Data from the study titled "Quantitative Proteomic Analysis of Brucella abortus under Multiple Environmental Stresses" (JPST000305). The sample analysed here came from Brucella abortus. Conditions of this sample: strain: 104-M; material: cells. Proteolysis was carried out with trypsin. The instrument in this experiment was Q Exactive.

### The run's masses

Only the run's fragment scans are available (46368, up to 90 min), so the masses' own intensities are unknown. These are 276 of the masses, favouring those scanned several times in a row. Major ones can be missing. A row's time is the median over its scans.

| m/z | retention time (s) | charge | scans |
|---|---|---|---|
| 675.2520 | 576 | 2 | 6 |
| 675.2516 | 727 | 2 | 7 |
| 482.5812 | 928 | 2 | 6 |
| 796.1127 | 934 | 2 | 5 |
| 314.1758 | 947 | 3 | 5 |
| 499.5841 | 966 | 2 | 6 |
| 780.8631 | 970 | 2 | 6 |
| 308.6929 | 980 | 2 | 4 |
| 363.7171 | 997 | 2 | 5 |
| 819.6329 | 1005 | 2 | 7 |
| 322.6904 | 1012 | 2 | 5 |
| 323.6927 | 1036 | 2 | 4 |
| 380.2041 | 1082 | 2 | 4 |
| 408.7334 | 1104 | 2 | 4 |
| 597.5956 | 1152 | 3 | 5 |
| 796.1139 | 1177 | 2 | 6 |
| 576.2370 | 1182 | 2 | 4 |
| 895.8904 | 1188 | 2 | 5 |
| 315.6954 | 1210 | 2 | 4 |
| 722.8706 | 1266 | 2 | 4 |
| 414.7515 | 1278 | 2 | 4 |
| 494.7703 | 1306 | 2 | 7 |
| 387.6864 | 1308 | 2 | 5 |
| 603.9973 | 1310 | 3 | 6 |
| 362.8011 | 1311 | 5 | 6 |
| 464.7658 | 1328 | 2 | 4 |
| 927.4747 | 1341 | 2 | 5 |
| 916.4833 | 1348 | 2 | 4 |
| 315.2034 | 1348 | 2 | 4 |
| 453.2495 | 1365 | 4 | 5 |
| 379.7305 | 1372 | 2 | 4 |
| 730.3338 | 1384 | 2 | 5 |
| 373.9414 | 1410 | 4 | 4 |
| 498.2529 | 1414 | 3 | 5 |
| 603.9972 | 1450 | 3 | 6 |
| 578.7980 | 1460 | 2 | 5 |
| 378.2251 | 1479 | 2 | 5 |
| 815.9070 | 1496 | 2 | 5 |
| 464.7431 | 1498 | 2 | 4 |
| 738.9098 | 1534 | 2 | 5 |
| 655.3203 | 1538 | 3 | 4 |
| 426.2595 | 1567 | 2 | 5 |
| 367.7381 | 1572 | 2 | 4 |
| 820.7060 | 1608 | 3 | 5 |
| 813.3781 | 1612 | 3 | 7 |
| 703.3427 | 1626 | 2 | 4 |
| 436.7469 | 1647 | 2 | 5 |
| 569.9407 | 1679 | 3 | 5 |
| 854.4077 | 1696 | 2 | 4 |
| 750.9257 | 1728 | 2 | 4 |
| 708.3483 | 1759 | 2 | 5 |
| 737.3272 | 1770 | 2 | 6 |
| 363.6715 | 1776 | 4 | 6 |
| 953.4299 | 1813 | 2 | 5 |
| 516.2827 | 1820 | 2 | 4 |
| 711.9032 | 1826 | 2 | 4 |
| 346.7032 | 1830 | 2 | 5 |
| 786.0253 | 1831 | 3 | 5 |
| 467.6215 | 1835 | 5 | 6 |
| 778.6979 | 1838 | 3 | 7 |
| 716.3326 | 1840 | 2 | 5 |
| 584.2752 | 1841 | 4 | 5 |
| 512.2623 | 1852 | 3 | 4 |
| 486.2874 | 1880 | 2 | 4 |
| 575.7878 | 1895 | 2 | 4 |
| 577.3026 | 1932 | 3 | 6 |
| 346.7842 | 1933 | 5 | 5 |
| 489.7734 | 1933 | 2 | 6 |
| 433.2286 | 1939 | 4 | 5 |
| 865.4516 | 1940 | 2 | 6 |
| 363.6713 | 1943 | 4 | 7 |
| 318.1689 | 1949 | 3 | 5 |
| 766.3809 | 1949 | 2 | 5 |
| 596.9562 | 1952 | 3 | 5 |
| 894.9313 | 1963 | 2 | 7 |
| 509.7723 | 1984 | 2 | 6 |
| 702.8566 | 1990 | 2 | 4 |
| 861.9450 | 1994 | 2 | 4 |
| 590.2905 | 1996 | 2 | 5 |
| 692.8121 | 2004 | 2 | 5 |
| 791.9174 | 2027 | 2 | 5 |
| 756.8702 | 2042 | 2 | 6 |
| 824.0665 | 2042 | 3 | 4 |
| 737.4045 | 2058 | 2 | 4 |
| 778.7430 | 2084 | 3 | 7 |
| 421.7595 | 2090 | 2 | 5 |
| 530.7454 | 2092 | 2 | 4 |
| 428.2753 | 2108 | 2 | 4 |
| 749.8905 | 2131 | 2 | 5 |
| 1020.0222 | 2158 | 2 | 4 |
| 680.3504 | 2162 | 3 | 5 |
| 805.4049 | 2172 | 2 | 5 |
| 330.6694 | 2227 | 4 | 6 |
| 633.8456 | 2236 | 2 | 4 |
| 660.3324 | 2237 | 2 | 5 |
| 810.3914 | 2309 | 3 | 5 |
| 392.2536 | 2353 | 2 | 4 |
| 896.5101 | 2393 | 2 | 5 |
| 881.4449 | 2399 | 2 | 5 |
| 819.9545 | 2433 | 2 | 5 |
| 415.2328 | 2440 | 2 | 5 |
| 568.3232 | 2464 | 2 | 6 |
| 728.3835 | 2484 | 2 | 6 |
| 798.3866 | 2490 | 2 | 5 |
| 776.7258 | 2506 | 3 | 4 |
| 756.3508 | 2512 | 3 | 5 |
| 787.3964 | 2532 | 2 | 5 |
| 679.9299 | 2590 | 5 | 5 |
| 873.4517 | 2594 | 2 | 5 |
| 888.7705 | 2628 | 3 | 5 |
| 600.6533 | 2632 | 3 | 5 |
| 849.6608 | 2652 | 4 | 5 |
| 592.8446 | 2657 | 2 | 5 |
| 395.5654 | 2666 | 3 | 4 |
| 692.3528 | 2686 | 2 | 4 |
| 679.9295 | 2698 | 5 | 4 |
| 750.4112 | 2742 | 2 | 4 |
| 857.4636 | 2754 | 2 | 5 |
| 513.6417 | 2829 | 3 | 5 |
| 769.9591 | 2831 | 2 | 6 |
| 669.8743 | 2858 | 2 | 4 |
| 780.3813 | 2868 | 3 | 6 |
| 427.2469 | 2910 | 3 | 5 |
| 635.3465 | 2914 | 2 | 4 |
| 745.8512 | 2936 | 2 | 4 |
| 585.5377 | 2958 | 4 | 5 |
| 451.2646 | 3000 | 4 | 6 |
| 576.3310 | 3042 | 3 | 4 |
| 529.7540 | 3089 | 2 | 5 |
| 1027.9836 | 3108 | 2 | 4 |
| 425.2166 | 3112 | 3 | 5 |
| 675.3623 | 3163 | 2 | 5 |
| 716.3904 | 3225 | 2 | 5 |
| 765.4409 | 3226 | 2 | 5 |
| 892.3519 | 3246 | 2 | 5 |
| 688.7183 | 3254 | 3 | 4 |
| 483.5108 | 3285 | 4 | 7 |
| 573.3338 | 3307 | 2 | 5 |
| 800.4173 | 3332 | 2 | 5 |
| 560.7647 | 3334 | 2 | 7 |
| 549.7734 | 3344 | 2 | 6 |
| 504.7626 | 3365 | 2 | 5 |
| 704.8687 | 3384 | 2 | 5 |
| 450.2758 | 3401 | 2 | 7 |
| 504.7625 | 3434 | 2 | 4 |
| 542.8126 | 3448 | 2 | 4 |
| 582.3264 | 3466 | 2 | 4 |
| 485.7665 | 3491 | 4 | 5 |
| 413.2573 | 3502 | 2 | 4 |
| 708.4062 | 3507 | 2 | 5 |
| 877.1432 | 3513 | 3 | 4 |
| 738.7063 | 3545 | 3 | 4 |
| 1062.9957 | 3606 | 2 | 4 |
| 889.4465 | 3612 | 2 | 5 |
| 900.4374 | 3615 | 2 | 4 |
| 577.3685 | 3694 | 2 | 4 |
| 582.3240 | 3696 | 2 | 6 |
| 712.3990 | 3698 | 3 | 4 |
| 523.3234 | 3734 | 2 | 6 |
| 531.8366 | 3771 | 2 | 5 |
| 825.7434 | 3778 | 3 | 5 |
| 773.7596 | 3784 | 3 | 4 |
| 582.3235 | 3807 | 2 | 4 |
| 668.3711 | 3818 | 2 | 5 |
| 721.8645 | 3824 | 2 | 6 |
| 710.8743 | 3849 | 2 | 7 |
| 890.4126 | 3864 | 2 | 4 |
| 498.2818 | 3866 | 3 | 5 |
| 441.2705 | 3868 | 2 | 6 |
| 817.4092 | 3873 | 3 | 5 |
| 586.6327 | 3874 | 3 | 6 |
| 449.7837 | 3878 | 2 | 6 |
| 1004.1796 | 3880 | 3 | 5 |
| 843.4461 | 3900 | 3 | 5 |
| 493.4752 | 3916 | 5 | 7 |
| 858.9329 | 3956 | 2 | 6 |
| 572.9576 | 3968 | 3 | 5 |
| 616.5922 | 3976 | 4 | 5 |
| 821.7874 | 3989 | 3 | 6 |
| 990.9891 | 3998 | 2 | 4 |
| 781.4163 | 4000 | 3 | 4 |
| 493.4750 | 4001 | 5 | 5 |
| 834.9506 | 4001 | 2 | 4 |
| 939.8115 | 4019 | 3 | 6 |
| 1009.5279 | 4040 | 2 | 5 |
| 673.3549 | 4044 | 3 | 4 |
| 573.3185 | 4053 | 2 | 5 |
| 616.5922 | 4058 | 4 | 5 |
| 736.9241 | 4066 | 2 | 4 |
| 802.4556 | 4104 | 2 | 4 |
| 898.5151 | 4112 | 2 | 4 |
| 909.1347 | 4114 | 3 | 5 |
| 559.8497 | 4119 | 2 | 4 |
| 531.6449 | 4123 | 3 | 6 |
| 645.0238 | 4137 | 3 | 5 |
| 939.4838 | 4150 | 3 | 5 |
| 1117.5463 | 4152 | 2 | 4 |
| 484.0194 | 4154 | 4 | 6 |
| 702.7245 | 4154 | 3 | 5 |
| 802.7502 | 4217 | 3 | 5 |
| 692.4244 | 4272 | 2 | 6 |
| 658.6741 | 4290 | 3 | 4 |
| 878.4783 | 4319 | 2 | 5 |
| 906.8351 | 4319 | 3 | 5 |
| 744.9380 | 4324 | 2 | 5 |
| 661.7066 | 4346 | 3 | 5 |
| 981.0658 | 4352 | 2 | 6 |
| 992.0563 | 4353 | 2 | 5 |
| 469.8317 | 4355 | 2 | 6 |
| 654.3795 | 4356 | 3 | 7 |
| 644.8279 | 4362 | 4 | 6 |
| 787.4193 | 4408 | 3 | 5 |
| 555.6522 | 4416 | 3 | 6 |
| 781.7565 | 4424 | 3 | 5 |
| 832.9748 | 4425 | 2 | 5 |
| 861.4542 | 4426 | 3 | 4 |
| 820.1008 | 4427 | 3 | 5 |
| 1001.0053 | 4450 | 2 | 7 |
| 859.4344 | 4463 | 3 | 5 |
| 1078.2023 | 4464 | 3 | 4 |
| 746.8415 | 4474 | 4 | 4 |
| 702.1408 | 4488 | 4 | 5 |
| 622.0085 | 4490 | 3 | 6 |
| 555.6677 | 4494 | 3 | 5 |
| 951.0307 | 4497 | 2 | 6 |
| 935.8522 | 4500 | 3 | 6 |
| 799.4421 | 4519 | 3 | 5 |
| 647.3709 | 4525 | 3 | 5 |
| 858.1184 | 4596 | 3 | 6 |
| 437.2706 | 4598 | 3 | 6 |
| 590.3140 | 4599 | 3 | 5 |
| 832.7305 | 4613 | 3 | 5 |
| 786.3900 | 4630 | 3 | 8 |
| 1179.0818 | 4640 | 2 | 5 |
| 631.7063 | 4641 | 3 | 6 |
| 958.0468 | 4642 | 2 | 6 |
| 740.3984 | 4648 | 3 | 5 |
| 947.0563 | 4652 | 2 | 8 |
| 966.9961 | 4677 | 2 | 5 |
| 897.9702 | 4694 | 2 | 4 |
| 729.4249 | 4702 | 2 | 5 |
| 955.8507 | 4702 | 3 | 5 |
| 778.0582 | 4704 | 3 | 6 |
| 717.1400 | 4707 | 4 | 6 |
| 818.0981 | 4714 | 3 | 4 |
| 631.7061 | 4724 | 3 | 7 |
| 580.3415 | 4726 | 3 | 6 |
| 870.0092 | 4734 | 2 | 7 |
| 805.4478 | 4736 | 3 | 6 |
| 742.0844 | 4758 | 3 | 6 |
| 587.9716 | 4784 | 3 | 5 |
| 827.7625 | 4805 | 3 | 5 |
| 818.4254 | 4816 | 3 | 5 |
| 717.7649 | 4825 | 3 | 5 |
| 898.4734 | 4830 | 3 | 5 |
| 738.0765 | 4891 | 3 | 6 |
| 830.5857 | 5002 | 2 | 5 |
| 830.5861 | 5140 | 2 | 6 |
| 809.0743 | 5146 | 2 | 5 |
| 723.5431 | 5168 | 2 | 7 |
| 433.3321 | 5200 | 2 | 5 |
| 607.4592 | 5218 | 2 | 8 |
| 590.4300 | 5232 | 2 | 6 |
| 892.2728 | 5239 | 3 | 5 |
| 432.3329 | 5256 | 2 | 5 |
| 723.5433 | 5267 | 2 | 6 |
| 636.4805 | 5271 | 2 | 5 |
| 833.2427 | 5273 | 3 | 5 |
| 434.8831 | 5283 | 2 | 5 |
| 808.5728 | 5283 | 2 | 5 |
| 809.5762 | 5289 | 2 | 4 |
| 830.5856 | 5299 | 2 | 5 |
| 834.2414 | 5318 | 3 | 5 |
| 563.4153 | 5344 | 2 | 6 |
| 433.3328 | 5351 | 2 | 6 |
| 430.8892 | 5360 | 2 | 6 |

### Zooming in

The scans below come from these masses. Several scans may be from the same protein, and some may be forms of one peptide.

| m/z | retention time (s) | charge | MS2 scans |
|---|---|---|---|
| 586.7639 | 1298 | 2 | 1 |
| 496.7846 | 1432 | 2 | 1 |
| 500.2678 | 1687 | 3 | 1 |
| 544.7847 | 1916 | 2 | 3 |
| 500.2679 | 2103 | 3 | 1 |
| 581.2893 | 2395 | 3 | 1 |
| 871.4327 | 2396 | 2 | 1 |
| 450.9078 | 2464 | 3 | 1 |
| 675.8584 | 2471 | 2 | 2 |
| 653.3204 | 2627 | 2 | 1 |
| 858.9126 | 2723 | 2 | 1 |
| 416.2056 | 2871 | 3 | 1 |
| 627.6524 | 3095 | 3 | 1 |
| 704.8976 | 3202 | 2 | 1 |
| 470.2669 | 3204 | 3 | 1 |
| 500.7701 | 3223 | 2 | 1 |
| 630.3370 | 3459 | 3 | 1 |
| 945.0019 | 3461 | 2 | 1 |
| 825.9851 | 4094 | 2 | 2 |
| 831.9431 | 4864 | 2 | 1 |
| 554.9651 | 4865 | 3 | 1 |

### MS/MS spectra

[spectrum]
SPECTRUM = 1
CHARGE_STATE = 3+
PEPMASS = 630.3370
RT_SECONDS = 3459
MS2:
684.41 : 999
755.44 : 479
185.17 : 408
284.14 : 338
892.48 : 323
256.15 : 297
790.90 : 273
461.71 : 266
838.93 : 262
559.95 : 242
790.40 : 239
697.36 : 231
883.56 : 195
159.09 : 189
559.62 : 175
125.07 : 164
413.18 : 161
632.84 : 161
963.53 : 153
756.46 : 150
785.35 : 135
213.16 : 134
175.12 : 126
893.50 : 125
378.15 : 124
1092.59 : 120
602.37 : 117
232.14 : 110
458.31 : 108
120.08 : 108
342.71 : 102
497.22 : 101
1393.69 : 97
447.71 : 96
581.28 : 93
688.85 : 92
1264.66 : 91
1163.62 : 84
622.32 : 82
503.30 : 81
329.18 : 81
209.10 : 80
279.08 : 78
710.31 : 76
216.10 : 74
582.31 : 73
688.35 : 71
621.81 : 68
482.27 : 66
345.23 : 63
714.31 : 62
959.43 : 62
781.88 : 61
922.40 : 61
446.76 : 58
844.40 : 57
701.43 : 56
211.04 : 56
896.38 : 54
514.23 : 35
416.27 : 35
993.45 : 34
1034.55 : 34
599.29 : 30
Leading candidate: IVPWETAEAHAPELIGR
ID confidence: near certain, 99%
Assigned peaks: {"Imm-W": 159.09, "y1": 175.12, "a2": 185.17, "internal AH": 209.10, "b2": 213.16, "y2": 232.14, "internal PW-CO": 256.15, "internal PW": 284.14, "y6^2": 342.71, "y3": 345.23, "internal PWE": 413.18, "y8^2": 446.76, "y4": 458.31, "y9^2": 482.27, "internal PWET": 514.23, "y15^3": 559.62, "y15^3 isotope": 559.95, "y11^2": 582.31, "y12^2": 632.84, "y6": 684.41, "y13-H2O^2": 688.35, "y13-NH3^2": 688.85, "y13^2": 697.36, "internal PWETAE": 714.31, "y7": 755.44, "y14-NH3^2": 781.88, "y14^2": 790.40, "y14^2 isotope": 790.90, "y15^2": 838.93, "y9": 963.53, "y10": 1092.59, "y11": 1163.62, "y12": 1264.66, "y13": 1393.69}

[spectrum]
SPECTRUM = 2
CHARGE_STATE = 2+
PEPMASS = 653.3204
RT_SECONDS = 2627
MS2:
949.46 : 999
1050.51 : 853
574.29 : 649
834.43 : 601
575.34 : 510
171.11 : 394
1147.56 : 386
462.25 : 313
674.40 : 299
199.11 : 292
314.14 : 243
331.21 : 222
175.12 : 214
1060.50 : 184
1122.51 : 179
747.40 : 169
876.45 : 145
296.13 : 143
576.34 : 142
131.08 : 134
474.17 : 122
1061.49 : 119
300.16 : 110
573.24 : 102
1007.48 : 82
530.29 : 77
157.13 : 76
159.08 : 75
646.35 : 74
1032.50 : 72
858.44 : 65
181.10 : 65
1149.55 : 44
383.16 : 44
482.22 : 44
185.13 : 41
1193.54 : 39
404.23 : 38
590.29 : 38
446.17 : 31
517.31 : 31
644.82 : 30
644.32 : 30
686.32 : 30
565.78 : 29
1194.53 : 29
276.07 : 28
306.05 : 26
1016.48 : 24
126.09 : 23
Leading candidate: GTPTDC[Carbamidomethyl]VIMGVR
ID confidence: near certain, 99%
Assigned peaks: {"a2": 131.08, "b2": 159.08, "internal TP-CO": 171.11, "y1": 175.12, "internal TP-H2O": 181.10, "internal TP": 199.11, "internal DC[Carbamidomethyl]": 276.07, "internal TPT": 300.16, "y3": 331.21, "y4": 462.25, "internal PTDC[Carbamidomethyl]": 474.17, "internal PTDC[Carbamidomethyl]V": 573.24, "y10^2": 574.29, "y5": 575.34, "parent-H2O^2": 644.32, "parent-H2O^2 isotope": 644.82, "y6": 674.40, "internal PTDC[Carbamidomethyl]VI": 686.32, "y7": 834.43, "y8": 949.46, "y9-H2O": 1032.50, "y9": 1050.51, "y10": 1147.56}

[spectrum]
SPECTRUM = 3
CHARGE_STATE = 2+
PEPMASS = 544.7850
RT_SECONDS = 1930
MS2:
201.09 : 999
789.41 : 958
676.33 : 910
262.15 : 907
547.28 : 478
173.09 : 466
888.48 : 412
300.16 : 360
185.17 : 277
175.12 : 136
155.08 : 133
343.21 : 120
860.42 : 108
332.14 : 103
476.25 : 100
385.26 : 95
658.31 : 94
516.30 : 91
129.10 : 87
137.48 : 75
Leading candidate: AEVIEAVDSR
ID confidence: near certain, 99%
Assigned peaks: {"a2": 173.09, "y1": 175.12, "b2": 201.09, "y2": 262.15, "b3": 300.16, "y4": 476.25, "y5": 547.28, "y6-H2O": 658.31, "y6": 676.33, "y7": 789.41, "y8": 888.48}

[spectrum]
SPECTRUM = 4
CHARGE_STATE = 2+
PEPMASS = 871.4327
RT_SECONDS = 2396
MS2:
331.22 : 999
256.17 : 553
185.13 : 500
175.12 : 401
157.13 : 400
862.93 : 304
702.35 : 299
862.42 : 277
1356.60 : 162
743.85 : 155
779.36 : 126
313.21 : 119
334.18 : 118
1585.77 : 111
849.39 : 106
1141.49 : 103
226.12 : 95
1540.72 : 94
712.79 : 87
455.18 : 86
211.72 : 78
Leading candidate: AIALSQEYEYAGDRR
ID confidence: very likely, 90%
Assigned peaks: {"a2": 157.13, "y1": 175.12, "b2": 185.13, "b3": 256.17, "y2-H2O": 313.21, "y2": 331.22, "y12^2": 743.85, "y13^2": 779.36, "y7-NH3": 849.39, "parent-H2O^2": 862.42, "y9-NH3": 1141.49}

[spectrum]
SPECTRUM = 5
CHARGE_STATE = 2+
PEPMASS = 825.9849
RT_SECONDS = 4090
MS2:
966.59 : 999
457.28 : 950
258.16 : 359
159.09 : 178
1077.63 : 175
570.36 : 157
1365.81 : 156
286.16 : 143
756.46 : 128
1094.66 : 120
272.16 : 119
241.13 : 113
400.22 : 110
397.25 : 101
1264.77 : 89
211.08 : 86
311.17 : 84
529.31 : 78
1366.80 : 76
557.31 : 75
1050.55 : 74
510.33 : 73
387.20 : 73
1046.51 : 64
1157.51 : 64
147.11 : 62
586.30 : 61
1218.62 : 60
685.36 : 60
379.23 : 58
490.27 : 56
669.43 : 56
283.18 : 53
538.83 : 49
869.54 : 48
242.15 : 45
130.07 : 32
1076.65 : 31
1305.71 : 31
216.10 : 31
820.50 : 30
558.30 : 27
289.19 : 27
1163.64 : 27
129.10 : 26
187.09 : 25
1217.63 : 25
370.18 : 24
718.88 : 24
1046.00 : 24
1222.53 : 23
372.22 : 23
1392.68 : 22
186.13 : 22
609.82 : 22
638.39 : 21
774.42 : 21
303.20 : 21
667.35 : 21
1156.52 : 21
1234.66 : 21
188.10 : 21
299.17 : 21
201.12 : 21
Leading candidate: WVTGLQPLSVIPGGVK
ID confidence: near certain, 99%
Assigned peaks: {"y1-H2O": 129.10, "y1": 147.11, "Imm-W": 159.09, "internal VT": 201.12, "internal LQ": 242.15, "a2": 258.16, "internal TGL": 272.16, "b2": 286.16, "internal GLQ": 299.17, "y3": 303.20, "internal PGGV": 311.17, "b3": 387.20, "internal PLSV": 397.25, "internal TGLQ": 400.22, "y5": 457.28, "internal PLSVI": 510.33, "a5": 529.31, "y11-H2O^2": 538.83, "b5": 557.31, "y6": 570.36, "b6-H2O": 667.35, "y7": 669.43, "b6": 685.36, "y8": 756.46, "y9": 869.54, "y10": 966.59, "y11-H2O": 1076.65, "y11-NH3": 1077.63, "y11": 1094.66, "y13": 1264.77, "y14": 1365.81}

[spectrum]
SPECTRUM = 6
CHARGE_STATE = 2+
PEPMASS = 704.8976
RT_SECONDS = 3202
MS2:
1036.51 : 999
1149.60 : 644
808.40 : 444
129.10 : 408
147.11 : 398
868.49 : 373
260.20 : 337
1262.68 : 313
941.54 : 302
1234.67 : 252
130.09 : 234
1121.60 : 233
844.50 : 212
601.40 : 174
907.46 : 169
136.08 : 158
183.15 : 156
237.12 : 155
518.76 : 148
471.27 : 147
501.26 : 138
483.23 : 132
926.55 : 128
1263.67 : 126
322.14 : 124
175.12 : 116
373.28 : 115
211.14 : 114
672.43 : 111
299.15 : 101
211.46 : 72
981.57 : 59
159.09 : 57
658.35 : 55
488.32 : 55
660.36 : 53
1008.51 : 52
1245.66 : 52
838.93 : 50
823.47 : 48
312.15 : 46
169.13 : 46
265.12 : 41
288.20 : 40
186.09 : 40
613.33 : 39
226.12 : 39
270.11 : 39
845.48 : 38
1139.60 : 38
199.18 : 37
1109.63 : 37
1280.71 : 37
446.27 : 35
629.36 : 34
Leading candidate: YYRPLDVELLK
ID confidence: near certain, 99%
Assigned peaks: {"y1-H2O": 129.10, "y1-NH3": 130.09, "Imm-Y": 136.08, "y1": 147.11, "internal PL-CO": 183.15, "internal PL": 211.14, "y2": 260.20, "y3": 373.28, "b3": 483.23, "b8^2": 518.76, "y5": 601.40, "b6": 808.40, "b7": 907.46, "y8": 926.55, "a8": 1008.51, "b8": 1036.51, "a9": 1121.60, "b9": 1149.60, "b10-NH3": 1245.66, "b10": 1262.68}
Probable co-eluting peptide: LGQGALPIPDVATR/2 at m/z 704.40, with y1 175.12, y4 446.27, y8 868.49, y9 981.57, y11 1109.63

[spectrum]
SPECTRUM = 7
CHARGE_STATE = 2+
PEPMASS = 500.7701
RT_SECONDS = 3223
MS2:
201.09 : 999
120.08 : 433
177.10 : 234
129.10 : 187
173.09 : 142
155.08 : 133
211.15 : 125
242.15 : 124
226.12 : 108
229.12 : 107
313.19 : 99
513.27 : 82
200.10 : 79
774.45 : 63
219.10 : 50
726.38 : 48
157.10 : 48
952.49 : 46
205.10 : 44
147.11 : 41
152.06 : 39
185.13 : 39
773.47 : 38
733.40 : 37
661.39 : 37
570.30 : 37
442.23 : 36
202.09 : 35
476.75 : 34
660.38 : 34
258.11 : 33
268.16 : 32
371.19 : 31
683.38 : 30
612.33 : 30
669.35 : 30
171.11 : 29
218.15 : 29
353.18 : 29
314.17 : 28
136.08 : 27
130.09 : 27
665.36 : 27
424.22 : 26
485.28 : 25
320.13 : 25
Leading candidate: AELGAALGVEA
ID confidence: very likely, 90%
Assigned peaks: {"a2": 173.09, "y2": 219.10, "b3": 314.17, "b4": 371.19, "b5-H2O": 424.22, "b5": 442.23, "b6": 513.27, "y7-H2O": 612.33, "b8-H2O": 665.36, "y8-H2O": 669.35, "b8": 683.38}

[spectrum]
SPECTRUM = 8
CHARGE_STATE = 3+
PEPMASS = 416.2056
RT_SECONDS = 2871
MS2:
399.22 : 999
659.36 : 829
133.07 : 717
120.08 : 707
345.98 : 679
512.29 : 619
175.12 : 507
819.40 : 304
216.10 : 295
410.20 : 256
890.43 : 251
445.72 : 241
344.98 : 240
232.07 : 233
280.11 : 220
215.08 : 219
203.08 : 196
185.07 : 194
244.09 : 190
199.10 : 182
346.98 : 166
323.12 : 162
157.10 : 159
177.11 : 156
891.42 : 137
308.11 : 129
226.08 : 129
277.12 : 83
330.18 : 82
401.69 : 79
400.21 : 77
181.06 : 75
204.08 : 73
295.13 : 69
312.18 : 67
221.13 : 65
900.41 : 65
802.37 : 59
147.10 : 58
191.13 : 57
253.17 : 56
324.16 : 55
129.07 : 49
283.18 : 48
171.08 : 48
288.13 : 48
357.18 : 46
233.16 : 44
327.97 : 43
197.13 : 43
Leading candidate: NEIAC[Carbamidomethyl]FLSHR
ID confidence: near certain, 99%
Assigned peaks: {"Imm-F": 120.08, "y1": 175.12, "a2": 216.10, "b2-H2O": 226.08, "internal AC[Carbamidomethyl]": 232.07, "b2": 244.09, "internal C[Carbamidomethyl]F-CO": 280.11, "internal C[Carbamidomethyl]F": 308.11, "y2": 312.18, "y5^2": 330.18, "b3": 357.18, "y3": 399.22, "y6-NH3^2": 401.69, "y6^2": 410.20, "y7^2": 445.72, "y4": 512.29, "y5": 659.36, "y6-NH3": 802.37, "y6": 819.40, "y7": 890.43}

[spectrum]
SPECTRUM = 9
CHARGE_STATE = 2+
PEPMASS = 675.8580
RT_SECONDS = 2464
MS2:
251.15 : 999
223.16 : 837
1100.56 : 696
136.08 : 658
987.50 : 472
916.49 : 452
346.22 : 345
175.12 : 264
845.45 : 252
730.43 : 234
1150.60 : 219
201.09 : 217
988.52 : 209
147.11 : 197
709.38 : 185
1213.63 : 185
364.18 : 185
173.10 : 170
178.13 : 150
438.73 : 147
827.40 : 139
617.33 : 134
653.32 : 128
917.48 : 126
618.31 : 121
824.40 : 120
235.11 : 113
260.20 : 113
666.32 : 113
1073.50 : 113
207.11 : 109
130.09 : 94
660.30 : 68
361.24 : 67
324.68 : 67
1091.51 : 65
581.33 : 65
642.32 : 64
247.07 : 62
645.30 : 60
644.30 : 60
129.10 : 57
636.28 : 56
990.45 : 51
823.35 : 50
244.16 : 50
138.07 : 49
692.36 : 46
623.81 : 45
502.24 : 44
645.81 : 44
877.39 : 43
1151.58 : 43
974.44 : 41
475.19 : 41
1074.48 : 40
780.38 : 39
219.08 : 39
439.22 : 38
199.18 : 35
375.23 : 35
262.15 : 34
Leading candidate: HLLYDQGYTIK
ID confidence: near certain, 99%
Assigned peaks: {"y1-H2O": 129.10, "y1-NH3": 130.09, "Imm-Y": 136.08, "y1": 147.11, "a2": 223.16, "b2": 251.15, "y2": 260.20, "b3-H2O": 346.22, "y3": 361.24, "y5": 581.33, "b5": 642.32, "y6-NH3": 692.36, "y6": 709.38, "y7": 824.40, "b7": 827.40, "b8": 990.45, "b9-H2O": 1073.50, "b9-NH3": 1074.48, "b9": 1091.51, "y9": 1100.56, "y10": 1213.63}

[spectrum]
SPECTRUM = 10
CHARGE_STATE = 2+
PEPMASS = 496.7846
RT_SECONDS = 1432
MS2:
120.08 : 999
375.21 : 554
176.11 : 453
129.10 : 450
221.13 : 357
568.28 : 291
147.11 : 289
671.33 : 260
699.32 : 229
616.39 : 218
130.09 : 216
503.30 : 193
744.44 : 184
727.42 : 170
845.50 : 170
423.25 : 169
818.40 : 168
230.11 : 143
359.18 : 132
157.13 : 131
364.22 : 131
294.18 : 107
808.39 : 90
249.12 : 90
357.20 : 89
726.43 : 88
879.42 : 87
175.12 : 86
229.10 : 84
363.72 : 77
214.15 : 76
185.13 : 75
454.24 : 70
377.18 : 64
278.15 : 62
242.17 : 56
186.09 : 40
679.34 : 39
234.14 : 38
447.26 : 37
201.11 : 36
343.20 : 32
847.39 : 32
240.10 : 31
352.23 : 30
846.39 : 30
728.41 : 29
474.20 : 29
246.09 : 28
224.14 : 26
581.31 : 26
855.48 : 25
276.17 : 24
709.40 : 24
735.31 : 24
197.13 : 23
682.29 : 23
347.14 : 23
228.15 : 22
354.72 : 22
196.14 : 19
Leading candidate: FTQIKPMK
ID confidence: near certain, 99%
Assigned peaks: {"Imm-F": 120.08, "y1-H2O": 129.10, "y1-NH3": 130.09, "y1": 147.11, "internal PM-CO": 201.11, "a2": 221.13, "internal PM": 229.10, "b2": 249.12, "y2": 278.15, "internal TQI": 343.20, "y3-H2O": 357.20, "b3-H2O": 359.18, "y6-NH3^2": 364.22, "y3": 375.21, "b3": 377.18, "y7^2": 423.25, "y4": 503.30, "y5": 616.39, "y6-NH3": 727.42, "y6": 744.44, "y7": 845.50}

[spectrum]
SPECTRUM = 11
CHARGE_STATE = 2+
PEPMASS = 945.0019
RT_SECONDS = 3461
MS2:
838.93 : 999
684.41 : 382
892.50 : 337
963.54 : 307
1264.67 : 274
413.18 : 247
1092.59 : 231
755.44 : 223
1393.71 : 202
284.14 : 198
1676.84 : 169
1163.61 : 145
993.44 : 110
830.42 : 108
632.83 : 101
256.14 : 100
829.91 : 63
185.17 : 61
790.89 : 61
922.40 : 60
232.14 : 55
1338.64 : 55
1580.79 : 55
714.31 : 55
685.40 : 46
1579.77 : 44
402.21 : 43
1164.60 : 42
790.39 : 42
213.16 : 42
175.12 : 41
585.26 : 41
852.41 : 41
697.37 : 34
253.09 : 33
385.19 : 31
The same neutral mass as scan 1, in a different charge state and at about the same time. Recurring here: scan 1's y10, y11, y12, y12^2, y13, y13^2, y14^2 and y15^2.
Leading candidate: IVPWETAEAHAPELIGR
ID confidence: near certain, 99%
Assigned peaks: {"y1": 175.12, "a2": 185.17, "b2": 213.16, "y2": 232.14, "internal PW-CO": 256.14, "internal PW": 284.14, "internal PWE": 413.18, "y12^2": 632.83, "y6": 684.41, "y13^2": 697.37, "internal PWETAE": 714.31, "y7": 755.44, "y14^2": 790.39, "y14^2 isotope": 790.89, "y15-H2O^2": 829.91, "y15-NH3^2": 830.42, "y15^2": 838.93, "y8": 892.50, "y9": 963.54, "y10": 1092.59, "y11": 1163.61, "y12": 1264.67, "y13": 1393.71, "y14": 1579.77, "y15": 1676.84}

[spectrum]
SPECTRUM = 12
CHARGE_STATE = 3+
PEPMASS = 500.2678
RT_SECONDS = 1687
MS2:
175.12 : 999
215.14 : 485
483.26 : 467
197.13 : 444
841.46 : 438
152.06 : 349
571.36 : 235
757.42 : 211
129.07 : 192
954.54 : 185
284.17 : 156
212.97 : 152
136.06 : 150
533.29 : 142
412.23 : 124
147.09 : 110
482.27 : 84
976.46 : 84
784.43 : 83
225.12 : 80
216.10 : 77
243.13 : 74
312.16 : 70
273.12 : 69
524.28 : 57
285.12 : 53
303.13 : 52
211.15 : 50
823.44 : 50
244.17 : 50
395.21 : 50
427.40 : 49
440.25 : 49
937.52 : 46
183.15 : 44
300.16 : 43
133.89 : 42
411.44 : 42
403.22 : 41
Leading candidate: EISSQLGGTTIQHK
ID confidence: very likely, 90%
Assigned peaks: {"a2": 215.14, "internal GGT": 216.10, "b2-H2O": 225.12, "b2": 243.13, "y2": 284.17, "internal SSQ-H2O": 285.12, "internal SSQ": 303.13, "b3-H2O": 312.16, "y3-NH3": 395.21, "y3": 412.23, "y10-NH3^2": 533.29, "y7": 784.43, "y8-H2O": 823.44, "y8": 841.46, "y9-NH3": 937.52, "y9": 954.54}

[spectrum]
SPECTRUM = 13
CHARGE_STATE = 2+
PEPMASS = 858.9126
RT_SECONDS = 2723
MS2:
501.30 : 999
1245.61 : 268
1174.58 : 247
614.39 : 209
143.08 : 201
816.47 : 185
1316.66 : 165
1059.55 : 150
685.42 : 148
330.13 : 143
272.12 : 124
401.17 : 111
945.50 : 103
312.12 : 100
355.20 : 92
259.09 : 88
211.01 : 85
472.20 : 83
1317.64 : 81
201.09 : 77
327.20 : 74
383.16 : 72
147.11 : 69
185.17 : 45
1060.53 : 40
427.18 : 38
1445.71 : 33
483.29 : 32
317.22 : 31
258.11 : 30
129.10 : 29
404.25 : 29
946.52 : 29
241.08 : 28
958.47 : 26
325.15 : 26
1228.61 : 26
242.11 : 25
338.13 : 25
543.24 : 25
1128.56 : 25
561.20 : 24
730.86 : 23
Leading candidate: AAEEAADNEMALPSGIK
ID confidence: near certain, 99%
Assigned peaks: {"y1-H2O": 129.10, "b2": 143.08, "y1": 147.11, "internal AE": 201.09, "internal EE-H2O": 241.08, "internal PSG": 242.11, "internal AAD": 258.11, "internal EE": 259.09, "b3": 272.12, "internal AEE-H2O": 312.12, "y3": 317.22, "internal AEE": 330.13, "internal LPSG": 355.20, "b4-H2O": 383.16, "b4": 401.17, "y4": 404.25, "b5": 472.20, "y5-H2O": 483.29, "y5": 501.30, "b6": 543.24, "y6": 614.39, "y7": 685.42, "y8": 816.47, "y9": 945.50, "y10": 1059.55, "y11": 1174.58, "y12": 1245.61, "y13": 1316.66, "y14": 1445.71}

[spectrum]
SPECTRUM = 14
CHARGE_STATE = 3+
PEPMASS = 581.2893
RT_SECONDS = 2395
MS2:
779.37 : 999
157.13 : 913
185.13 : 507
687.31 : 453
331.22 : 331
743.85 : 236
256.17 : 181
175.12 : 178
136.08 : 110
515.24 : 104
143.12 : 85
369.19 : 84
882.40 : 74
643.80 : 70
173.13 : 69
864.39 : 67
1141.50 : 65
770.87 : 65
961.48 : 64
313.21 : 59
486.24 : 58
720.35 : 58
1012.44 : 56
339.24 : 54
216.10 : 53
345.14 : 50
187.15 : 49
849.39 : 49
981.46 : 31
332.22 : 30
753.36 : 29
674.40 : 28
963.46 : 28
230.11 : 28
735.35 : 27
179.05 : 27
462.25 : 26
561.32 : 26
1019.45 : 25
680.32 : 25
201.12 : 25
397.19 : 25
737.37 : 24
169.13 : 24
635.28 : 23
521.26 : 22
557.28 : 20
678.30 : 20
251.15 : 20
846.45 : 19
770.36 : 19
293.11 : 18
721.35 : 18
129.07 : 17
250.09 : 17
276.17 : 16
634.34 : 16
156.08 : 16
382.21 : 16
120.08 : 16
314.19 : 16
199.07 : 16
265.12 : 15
Same neutral mass as scan 4, at another charge and at about the same time. Shared peaks include scan 4's b2, b3, y1, y2, y12^2 and y13^2.
Leading candidate: AIALSQEYEYAGDRR
ID confidence: near certain, 99%
Assigned peaks: {"internal AG": 129.07, "Imm-Y": 136.08, "a2": 157.13, "internal LS-CO": 173.13, "y1": 175.12, "b2": 185.13, "internal LS": 201.12, "internal SQ": 216.10, "b3": 256.17, "internal EY-CO": 265.12, "internal EY": 293.11, "y2-H2O": 313.21, "y2-NH3": 314.19, "y2": 331.22, "internal SQE": 345.14, "y6^2": 369.19, "y4-NH3": 486.24, "y8^2": 515.24, "y5-NH3": 557.28, "y10-NH3^2": 635.28, "y10^2": 643.80, "y11-H2O^2": 678.30, "y11^2": 687.31, "y6": 737.37, "y12^2": 743.85, "y13-H2O^2": 770.36, "y13-NH3^2": 770.87, "y13^2": 779.37, "y7-NH3": 849.39, "y8-NH3": 1012.44, "y9-NH3": 1141.50}

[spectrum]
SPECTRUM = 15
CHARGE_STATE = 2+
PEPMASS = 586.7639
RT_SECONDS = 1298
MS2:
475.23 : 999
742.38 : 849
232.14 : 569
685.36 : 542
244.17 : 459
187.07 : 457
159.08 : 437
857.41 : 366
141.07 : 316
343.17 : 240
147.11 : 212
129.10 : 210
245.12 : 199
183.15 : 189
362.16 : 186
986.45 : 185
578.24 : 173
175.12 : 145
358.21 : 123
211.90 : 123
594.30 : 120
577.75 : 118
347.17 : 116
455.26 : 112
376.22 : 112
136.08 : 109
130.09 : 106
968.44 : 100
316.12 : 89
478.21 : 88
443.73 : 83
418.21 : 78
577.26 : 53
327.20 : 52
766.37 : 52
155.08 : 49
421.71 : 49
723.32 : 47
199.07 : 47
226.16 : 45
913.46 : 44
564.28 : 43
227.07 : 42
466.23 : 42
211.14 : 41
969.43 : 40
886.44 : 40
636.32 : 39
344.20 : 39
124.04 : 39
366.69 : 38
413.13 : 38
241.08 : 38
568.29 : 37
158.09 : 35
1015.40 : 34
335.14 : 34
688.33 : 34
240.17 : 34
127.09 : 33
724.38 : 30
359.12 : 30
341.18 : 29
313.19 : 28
Leading candidate: GEEDGPIGADGR
ID confidence: near certain, 99%
Assigned peaks: {"internal GP-CO": 127.09, "internal GP": 155.08, "y1-NH3": 158.09, "a2": 159.08, "y1": 175.12, "internal PI-CO": 183.15, "b2": 187.07, "internal PI": 211.14, "y2": 232.14, "b3": 316.12, "y3": 347.17, "b4-H2O": 413.13, "y4": 418.21, "y5": 475.23, "y7": 685.36, "y8-H2O": 724.38, "y8": 742.38, "y9": 857.41, "y10-H2O": 968.44, "y10-NH3": 969.43, "y10": 986.45}

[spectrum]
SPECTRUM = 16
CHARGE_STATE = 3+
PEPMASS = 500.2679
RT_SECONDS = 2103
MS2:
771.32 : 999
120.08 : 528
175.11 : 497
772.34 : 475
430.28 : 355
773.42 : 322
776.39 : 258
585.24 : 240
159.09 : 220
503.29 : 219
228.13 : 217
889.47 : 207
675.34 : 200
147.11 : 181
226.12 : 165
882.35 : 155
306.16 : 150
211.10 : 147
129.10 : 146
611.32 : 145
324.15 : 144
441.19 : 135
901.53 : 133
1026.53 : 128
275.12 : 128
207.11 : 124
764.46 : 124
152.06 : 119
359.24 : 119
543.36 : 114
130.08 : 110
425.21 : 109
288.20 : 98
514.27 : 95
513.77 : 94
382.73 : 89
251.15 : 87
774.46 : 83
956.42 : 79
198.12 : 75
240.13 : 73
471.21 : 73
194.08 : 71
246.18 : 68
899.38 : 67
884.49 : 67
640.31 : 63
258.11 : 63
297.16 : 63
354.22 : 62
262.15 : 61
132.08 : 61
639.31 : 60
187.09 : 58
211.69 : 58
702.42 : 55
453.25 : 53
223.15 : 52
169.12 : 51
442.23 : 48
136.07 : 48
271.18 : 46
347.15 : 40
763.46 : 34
Leading candidate: GKAPVADDSDIAAIR
ID confidence: very likely, 90%
Assigned peaks: {"b3-H2O^2": 120.08, "b3-NH3": 240.13, "y2-NH3": 271.18, "y2": 288.20, "y3": 359.24, "y4": 430.28, "y5": 543.36, "b10": 956.42}
Probable co-eluting peptide: FWHHLTGDSQLR/3 at m/z 499.59, with b3 471.21, y4 503.29, y6 675.34, y7 776.39, y8 889.47, y9 1026.53

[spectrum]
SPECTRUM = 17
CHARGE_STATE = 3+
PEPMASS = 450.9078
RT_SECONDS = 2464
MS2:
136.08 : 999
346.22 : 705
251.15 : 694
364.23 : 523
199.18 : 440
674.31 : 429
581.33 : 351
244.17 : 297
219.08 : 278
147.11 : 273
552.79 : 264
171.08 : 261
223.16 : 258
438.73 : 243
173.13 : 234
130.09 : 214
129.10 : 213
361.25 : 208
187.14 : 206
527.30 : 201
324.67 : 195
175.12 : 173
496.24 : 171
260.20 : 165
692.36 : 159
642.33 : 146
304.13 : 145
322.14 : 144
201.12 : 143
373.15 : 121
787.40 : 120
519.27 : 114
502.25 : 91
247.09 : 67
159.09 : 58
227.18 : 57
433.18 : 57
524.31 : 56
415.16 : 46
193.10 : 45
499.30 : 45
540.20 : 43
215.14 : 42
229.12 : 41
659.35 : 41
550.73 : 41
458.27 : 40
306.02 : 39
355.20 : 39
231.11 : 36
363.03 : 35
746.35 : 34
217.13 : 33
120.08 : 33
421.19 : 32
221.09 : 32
Same neutral mass as scan 9, in a different charge state and at about the same time. Shared peaks include that scan's b2, b5, y1, y2, y3 and y5.
Leading candidate: HLLYDQGYTIK
ID confidence: near certain, 99%
Assigned peaks: {"y1-H2O": 129.10, "y1-NH3": 130.09, "Imm-Y": 136.08, "y1": 147.11, "internal TI-CO": 187.14, "internal GY-CO": 193.10, "internal LL-CO": 199.18, "internal TI": 215.14, "internal GY": 221.09, "a2": 223.16, "internal LL": 227.18, "b2": 251.15, "y2": 260.20, "internal GYT-H2O": 304.13, "internal GYT": 322.14, "b3-H2O": 346.22, "y6^2": 355.20, "y3": 361.25, "b3": 364.23, "a4": 499.30, "y4": 524.31, "b4": 527.30, "y5": 581.33, "b5": 642.33, "y6-NH3": 692.36}

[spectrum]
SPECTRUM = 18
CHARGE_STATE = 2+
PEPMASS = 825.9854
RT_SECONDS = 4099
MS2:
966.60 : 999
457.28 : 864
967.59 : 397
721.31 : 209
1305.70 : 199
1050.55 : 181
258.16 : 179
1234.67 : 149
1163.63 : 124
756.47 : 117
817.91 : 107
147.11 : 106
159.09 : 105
Same precursor as scan 5 and at about the same time. Shared peaks include scan 5's y1, y5, y8 and y10.
Leading candidate: WVTGLQPLSVIPGGVK
ID confidence: very likely, 90%
Assigned peaks: {"y1": 147.11, "Imm-W": 159.09, "a2": 258.16, "y5": 457.28, "y8": 756.47, "y10": 966.60}

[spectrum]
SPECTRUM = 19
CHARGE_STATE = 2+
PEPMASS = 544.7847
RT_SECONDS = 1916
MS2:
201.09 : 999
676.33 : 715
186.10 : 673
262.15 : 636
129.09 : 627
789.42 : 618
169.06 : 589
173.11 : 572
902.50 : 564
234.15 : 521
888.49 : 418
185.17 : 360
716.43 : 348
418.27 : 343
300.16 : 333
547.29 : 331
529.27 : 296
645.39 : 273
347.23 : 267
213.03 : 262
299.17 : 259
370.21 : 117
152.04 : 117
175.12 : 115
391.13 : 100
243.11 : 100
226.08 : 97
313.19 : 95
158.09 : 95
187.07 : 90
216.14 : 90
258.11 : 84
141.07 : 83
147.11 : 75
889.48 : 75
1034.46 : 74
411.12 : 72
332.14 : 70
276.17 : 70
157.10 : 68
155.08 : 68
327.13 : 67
The same precursor as scan 3 and at about the same time. Recurring here: that scan's b2, b3, y1, y2, y5, y6, y7 and y8.
Leading candidate: AEVIEAVDSR
ID confidence: near certain, 99%
Assigned peaks: {"y1-NH3": 158.09, "y1": 175.12, "b2": 201.09, "y2": 262.15, "b3": 300.16, "y5-H2O": 529.27, "y5": 547.29, "y6": 676.33, "y7": 789.42, "y8": 888.49}

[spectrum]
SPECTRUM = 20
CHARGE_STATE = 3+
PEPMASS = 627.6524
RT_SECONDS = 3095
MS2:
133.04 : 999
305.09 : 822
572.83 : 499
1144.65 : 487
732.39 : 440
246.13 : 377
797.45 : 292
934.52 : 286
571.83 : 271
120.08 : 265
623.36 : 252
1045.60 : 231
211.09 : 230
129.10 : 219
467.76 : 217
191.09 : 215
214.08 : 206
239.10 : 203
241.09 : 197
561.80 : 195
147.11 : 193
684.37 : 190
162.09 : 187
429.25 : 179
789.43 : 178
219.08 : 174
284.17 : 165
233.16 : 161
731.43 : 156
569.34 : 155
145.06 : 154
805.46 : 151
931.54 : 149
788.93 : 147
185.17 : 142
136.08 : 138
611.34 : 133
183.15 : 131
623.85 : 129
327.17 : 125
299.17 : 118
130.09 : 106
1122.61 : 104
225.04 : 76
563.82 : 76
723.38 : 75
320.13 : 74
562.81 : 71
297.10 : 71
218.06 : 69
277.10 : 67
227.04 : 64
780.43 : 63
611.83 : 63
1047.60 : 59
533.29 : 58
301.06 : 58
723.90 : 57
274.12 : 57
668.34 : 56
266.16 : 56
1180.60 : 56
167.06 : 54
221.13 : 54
Leading candidate: SGC[Carbamidomethyl]ISMTPLHLDLTAHK
ID confidence: near certain, 99%
Assigned peaks: {"y1-H2O": 129.10, "y1-NH3": 130.09, "Imm-C(cam)": 133.04, "b2": 145.06, "y1": 147.11, "internal SM-CO": 191.09, "internal GC[Carbamidomethyl]": 218.06, "internal SM": 219.08, "internal C[Carbamidomethyl]I-CO": 246.13, "y2-H2O": 266.16, "internal C[Carbamidomethyl]I": 274.12, "a3": 277.10, "y2": 284.17, "b3": 305.09, "internal SMT": 320.13, "y8^2": 467.76, "y5": 569.34, "y10^2": 572.83, "y11^2": 623.36, "y6": 684.37, "y13-H2O^2": 723.38, "y13^2": 732.39, "y7-NH3": 780.43, "y14^2": 788.93, "y14^2 isotope": 789.43, "y7": 797.45, "y8": 934.52, "y9": 1047.60, "y10": 1144.65}

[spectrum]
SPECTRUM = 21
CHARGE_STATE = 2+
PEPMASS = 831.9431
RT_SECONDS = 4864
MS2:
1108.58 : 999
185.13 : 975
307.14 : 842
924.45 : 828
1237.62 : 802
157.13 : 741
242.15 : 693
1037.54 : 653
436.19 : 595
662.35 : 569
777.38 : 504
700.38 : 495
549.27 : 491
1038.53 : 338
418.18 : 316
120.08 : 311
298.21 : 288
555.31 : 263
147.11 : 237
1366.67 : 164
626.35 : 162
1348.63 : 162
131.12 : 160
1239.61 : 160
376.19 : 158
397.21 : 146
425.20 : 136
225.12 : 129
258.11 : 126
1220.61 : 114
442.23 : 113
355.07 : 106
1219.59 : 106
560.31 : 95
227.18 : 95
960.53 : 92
Leading candidate: ALLQEALFDLLEC[Carbamidomethyl]K
ID confidence: near certain, 99%
Assigned peaks: {"Imm-F": 120.08, "a2": 157.13, "b2": 185.13, "internal LL": 227.18, "internal LQ": 242.15, "internal QE": 258.11, "b3": 298.21, "y2": 307.14, "internal LFD": 376.19, "y3-H2O": 418.18, "y3": 436.19, "internal LQEA": 442.23, "y4": 549.27, "b5": 555.31, "b6": 626.35, "y5": 662.35, "y6": 777.38, "y7": 924.45, "y8": 1037.54, "y9": 1108.58, "y10-H2O": 1219.59, "y10": 1237.62, "y11-NH3": 1348.63}

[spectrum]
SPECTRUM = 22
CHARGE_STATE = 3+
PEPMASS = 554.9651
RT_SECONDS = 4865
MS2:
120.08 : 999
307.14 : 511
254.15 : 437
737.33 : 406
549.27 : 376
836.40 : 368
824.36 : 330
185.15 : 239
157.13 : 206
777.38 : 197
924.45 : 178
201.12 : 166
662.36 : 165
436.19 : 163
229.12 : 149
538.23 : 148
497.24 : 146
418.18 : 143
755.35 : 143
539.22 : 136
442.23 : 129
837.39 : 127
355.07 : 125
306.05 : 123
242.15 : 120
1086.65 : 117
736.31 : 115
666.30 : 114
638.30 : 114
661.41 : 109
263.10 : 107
Same neutral mass as scan 21, at another charge and at about the same time. Shared peaks include scan 21's y2, y3, y4, y5, y6 and y7.
Leading candidate: ALLQEALFDLLEC[Carbamidomethyl]K
ID confidence: very likely, 90%
Assigned peaks: {"Imm-F": 120.08, "a2": 157.13, "internal DL-CO": 201.12, "internal DL": 229.12, "internal LQ": 242.15, "internal FD": 263.10, "y2": 307.14, "y3-H2O": 418.18, "y3": 436.19, "internal LQEA": 442.23, "y4": 549.27, "y5": 662.36, "y6": 777.38, "y7": 924.45}

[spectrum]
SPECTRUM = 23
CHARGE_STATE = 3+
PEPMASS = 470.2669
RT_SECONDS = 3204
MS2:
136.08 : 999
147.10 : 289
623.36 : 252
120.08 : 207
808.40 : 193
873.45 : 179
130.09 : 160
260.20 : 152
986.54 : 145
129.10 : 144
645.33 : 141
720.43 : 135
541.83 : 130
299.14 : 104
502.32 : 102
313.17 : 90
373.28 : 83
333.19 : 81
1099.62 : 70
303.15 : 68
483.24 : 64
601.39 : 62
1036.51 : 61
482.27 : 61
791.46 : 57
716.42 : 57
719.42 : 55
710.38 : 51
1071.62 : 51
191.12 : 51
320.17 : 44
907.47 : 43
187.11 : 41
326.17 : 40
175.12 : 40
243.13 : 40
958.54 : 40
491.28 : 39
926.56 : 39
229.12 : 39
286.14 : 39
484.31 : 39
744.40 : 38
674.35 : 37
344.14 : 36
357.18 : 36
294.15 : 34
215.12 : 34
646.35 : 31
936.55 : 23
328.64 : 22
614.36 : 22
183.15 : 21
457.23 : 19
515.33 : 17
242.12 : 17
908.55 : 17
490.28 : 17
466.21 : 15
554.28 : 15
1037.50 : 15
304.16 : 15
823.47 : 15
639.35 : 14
The same neutral mass as scan 6, in a different charge state and at about the same time. Shared peaks include scan 6's b3, b6, b7, b8, y2, y3, y5 and y8.
Leading candidate: YYRPLDVELLK
ID confidence: near certain, 99%
Assigned peaks: {"y1-H2O": 129.10, "y1-NH3": 130.09, "Imm-Y": 136.08, "internal LD": 229.12, "b3^2": 242.12, "internal EL": 243.13, "y2": 260.20, "a2": 299.14, "internal YR": 320.17, "internal PLD": 326.17, "internal DVE": 344.14, "y3": 373.28, "internal LDVE": 457.23, "b3-NH3": 466.21, "internal RPLD": 482.27, "b3": 483.24, "y4-H2O": 484.31, "y4": 502.32, "y9^2": 541.83, "internal PLDVE": 554.28, "y5": 601.39, "y10-H2O^2": 614.36, "y10^2": 623.36, "y6": 716.42, "b6": 808.40, "b7": 907.47, "y8-H2O": 908.55, "y8": 926.56, "b8": 1036.51}

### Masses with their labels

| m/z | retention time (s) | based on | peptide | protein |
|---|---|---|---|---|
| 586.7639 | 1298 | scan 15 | GEEDGPIGADGR | HTH merR-type domain-containing protein (Q57DX2) |
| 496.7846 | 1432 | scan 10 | FTQIKPMK | HTH merR-type domain-containing protein (Q57DX2) |
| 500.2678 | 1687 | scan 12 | EISSQLGGTTIQHK | Glycosyl transferase, family 25 (Q57F37) |
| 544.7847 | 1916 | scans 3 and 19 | AEVIEAVDSR | Glycosyl transferase, family 25 (Q57F37) |
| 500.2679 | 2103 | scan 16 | GKAPVADDSDIAAIR | surE |
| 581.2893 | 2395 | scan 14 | AIALSQEYEYAGDRR | surE |
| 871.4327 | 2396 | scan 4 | AIALSQEYEYAGDRR | surE |
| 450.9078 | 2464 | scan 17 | HLLYDQGYTIK | HTH merR-type domain-containing protein (Q57DX2) |
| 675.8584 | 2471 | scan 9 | HLLYDQGYTIK | HTH merR-type domain-containing protein (Q57DX2) |
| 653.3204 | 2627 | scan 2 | GTPTDC[Carbamidomethyl]VIMGVR | surE |
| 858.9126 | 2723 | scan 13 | AAEEAADNEMALPSGIK | HTH merR-type domain-containing protein (Q57DX2) |
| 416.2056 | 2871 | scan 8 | NEIAC[Carbamidomethyl]FLSHR | Glycosyl transferase, family 25 (Q57F37) |
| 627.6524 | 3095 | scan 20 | SGC[Carbamidomethyl]ISMTPLHLDLTAHK | surE |
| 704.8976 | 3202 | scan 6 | YYRPLDVELLK | HTH merR-type domain-containing protein (Q57DX2) |
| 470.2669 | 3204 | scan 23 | YYRPLDVELLK | HTH merR-type domain-containing protein (Q57DX2) |
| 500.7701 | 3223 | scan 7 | AELGAALGVEA | surE |
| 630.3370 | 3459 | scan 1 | IVPWETAEAHAPELIGR | surE |
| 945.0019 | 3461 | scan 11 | IVPWETAEAHAPELIGR | surE |
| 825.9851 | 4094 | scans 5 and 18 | WVTGLQPLSVIPGGVK | Glycosyl transferase, family 25 (Q57F37) |
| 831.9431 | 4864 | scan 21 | ALLQEALFDLLEC[Carbamidomethyl]K | HTH merR-type domain-containing protein (Q57DX2) |
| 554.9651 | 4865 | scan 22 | ALLQEALFDLLEC[Carbamidomethyl]K | HTH merR-type domain-containing protein (Q57DX2) |

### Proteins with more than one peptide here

- Scans 1, 2, 4, 7, 11, 14, 16 and 20: 6 peptides of 5'-nucleotidase SurE (surE, Q57DM1). These scans cover residues 66-77, 120-151, 211-242 and 245-255 of its 255 residues.
- Scans 3, 5, 8, 12, 18 and 19: 4 peptides of Glycosyl transferase, family 25 (BruAb1_0347, Q57F37). These scans cover residues 31-40, 67-76 and 184-213 of its 239 residues.
- Scans 6, 9, 10, 13, 15, 17, 21, 22 and 23: 6 peptides of HTH merR-type domain-containing protein (BruAb1_0794, Q57DX2). These scans cover residues 33-40, 47-57, 61-71, 111-127, 141-152 and 160-173 of its 180 residues.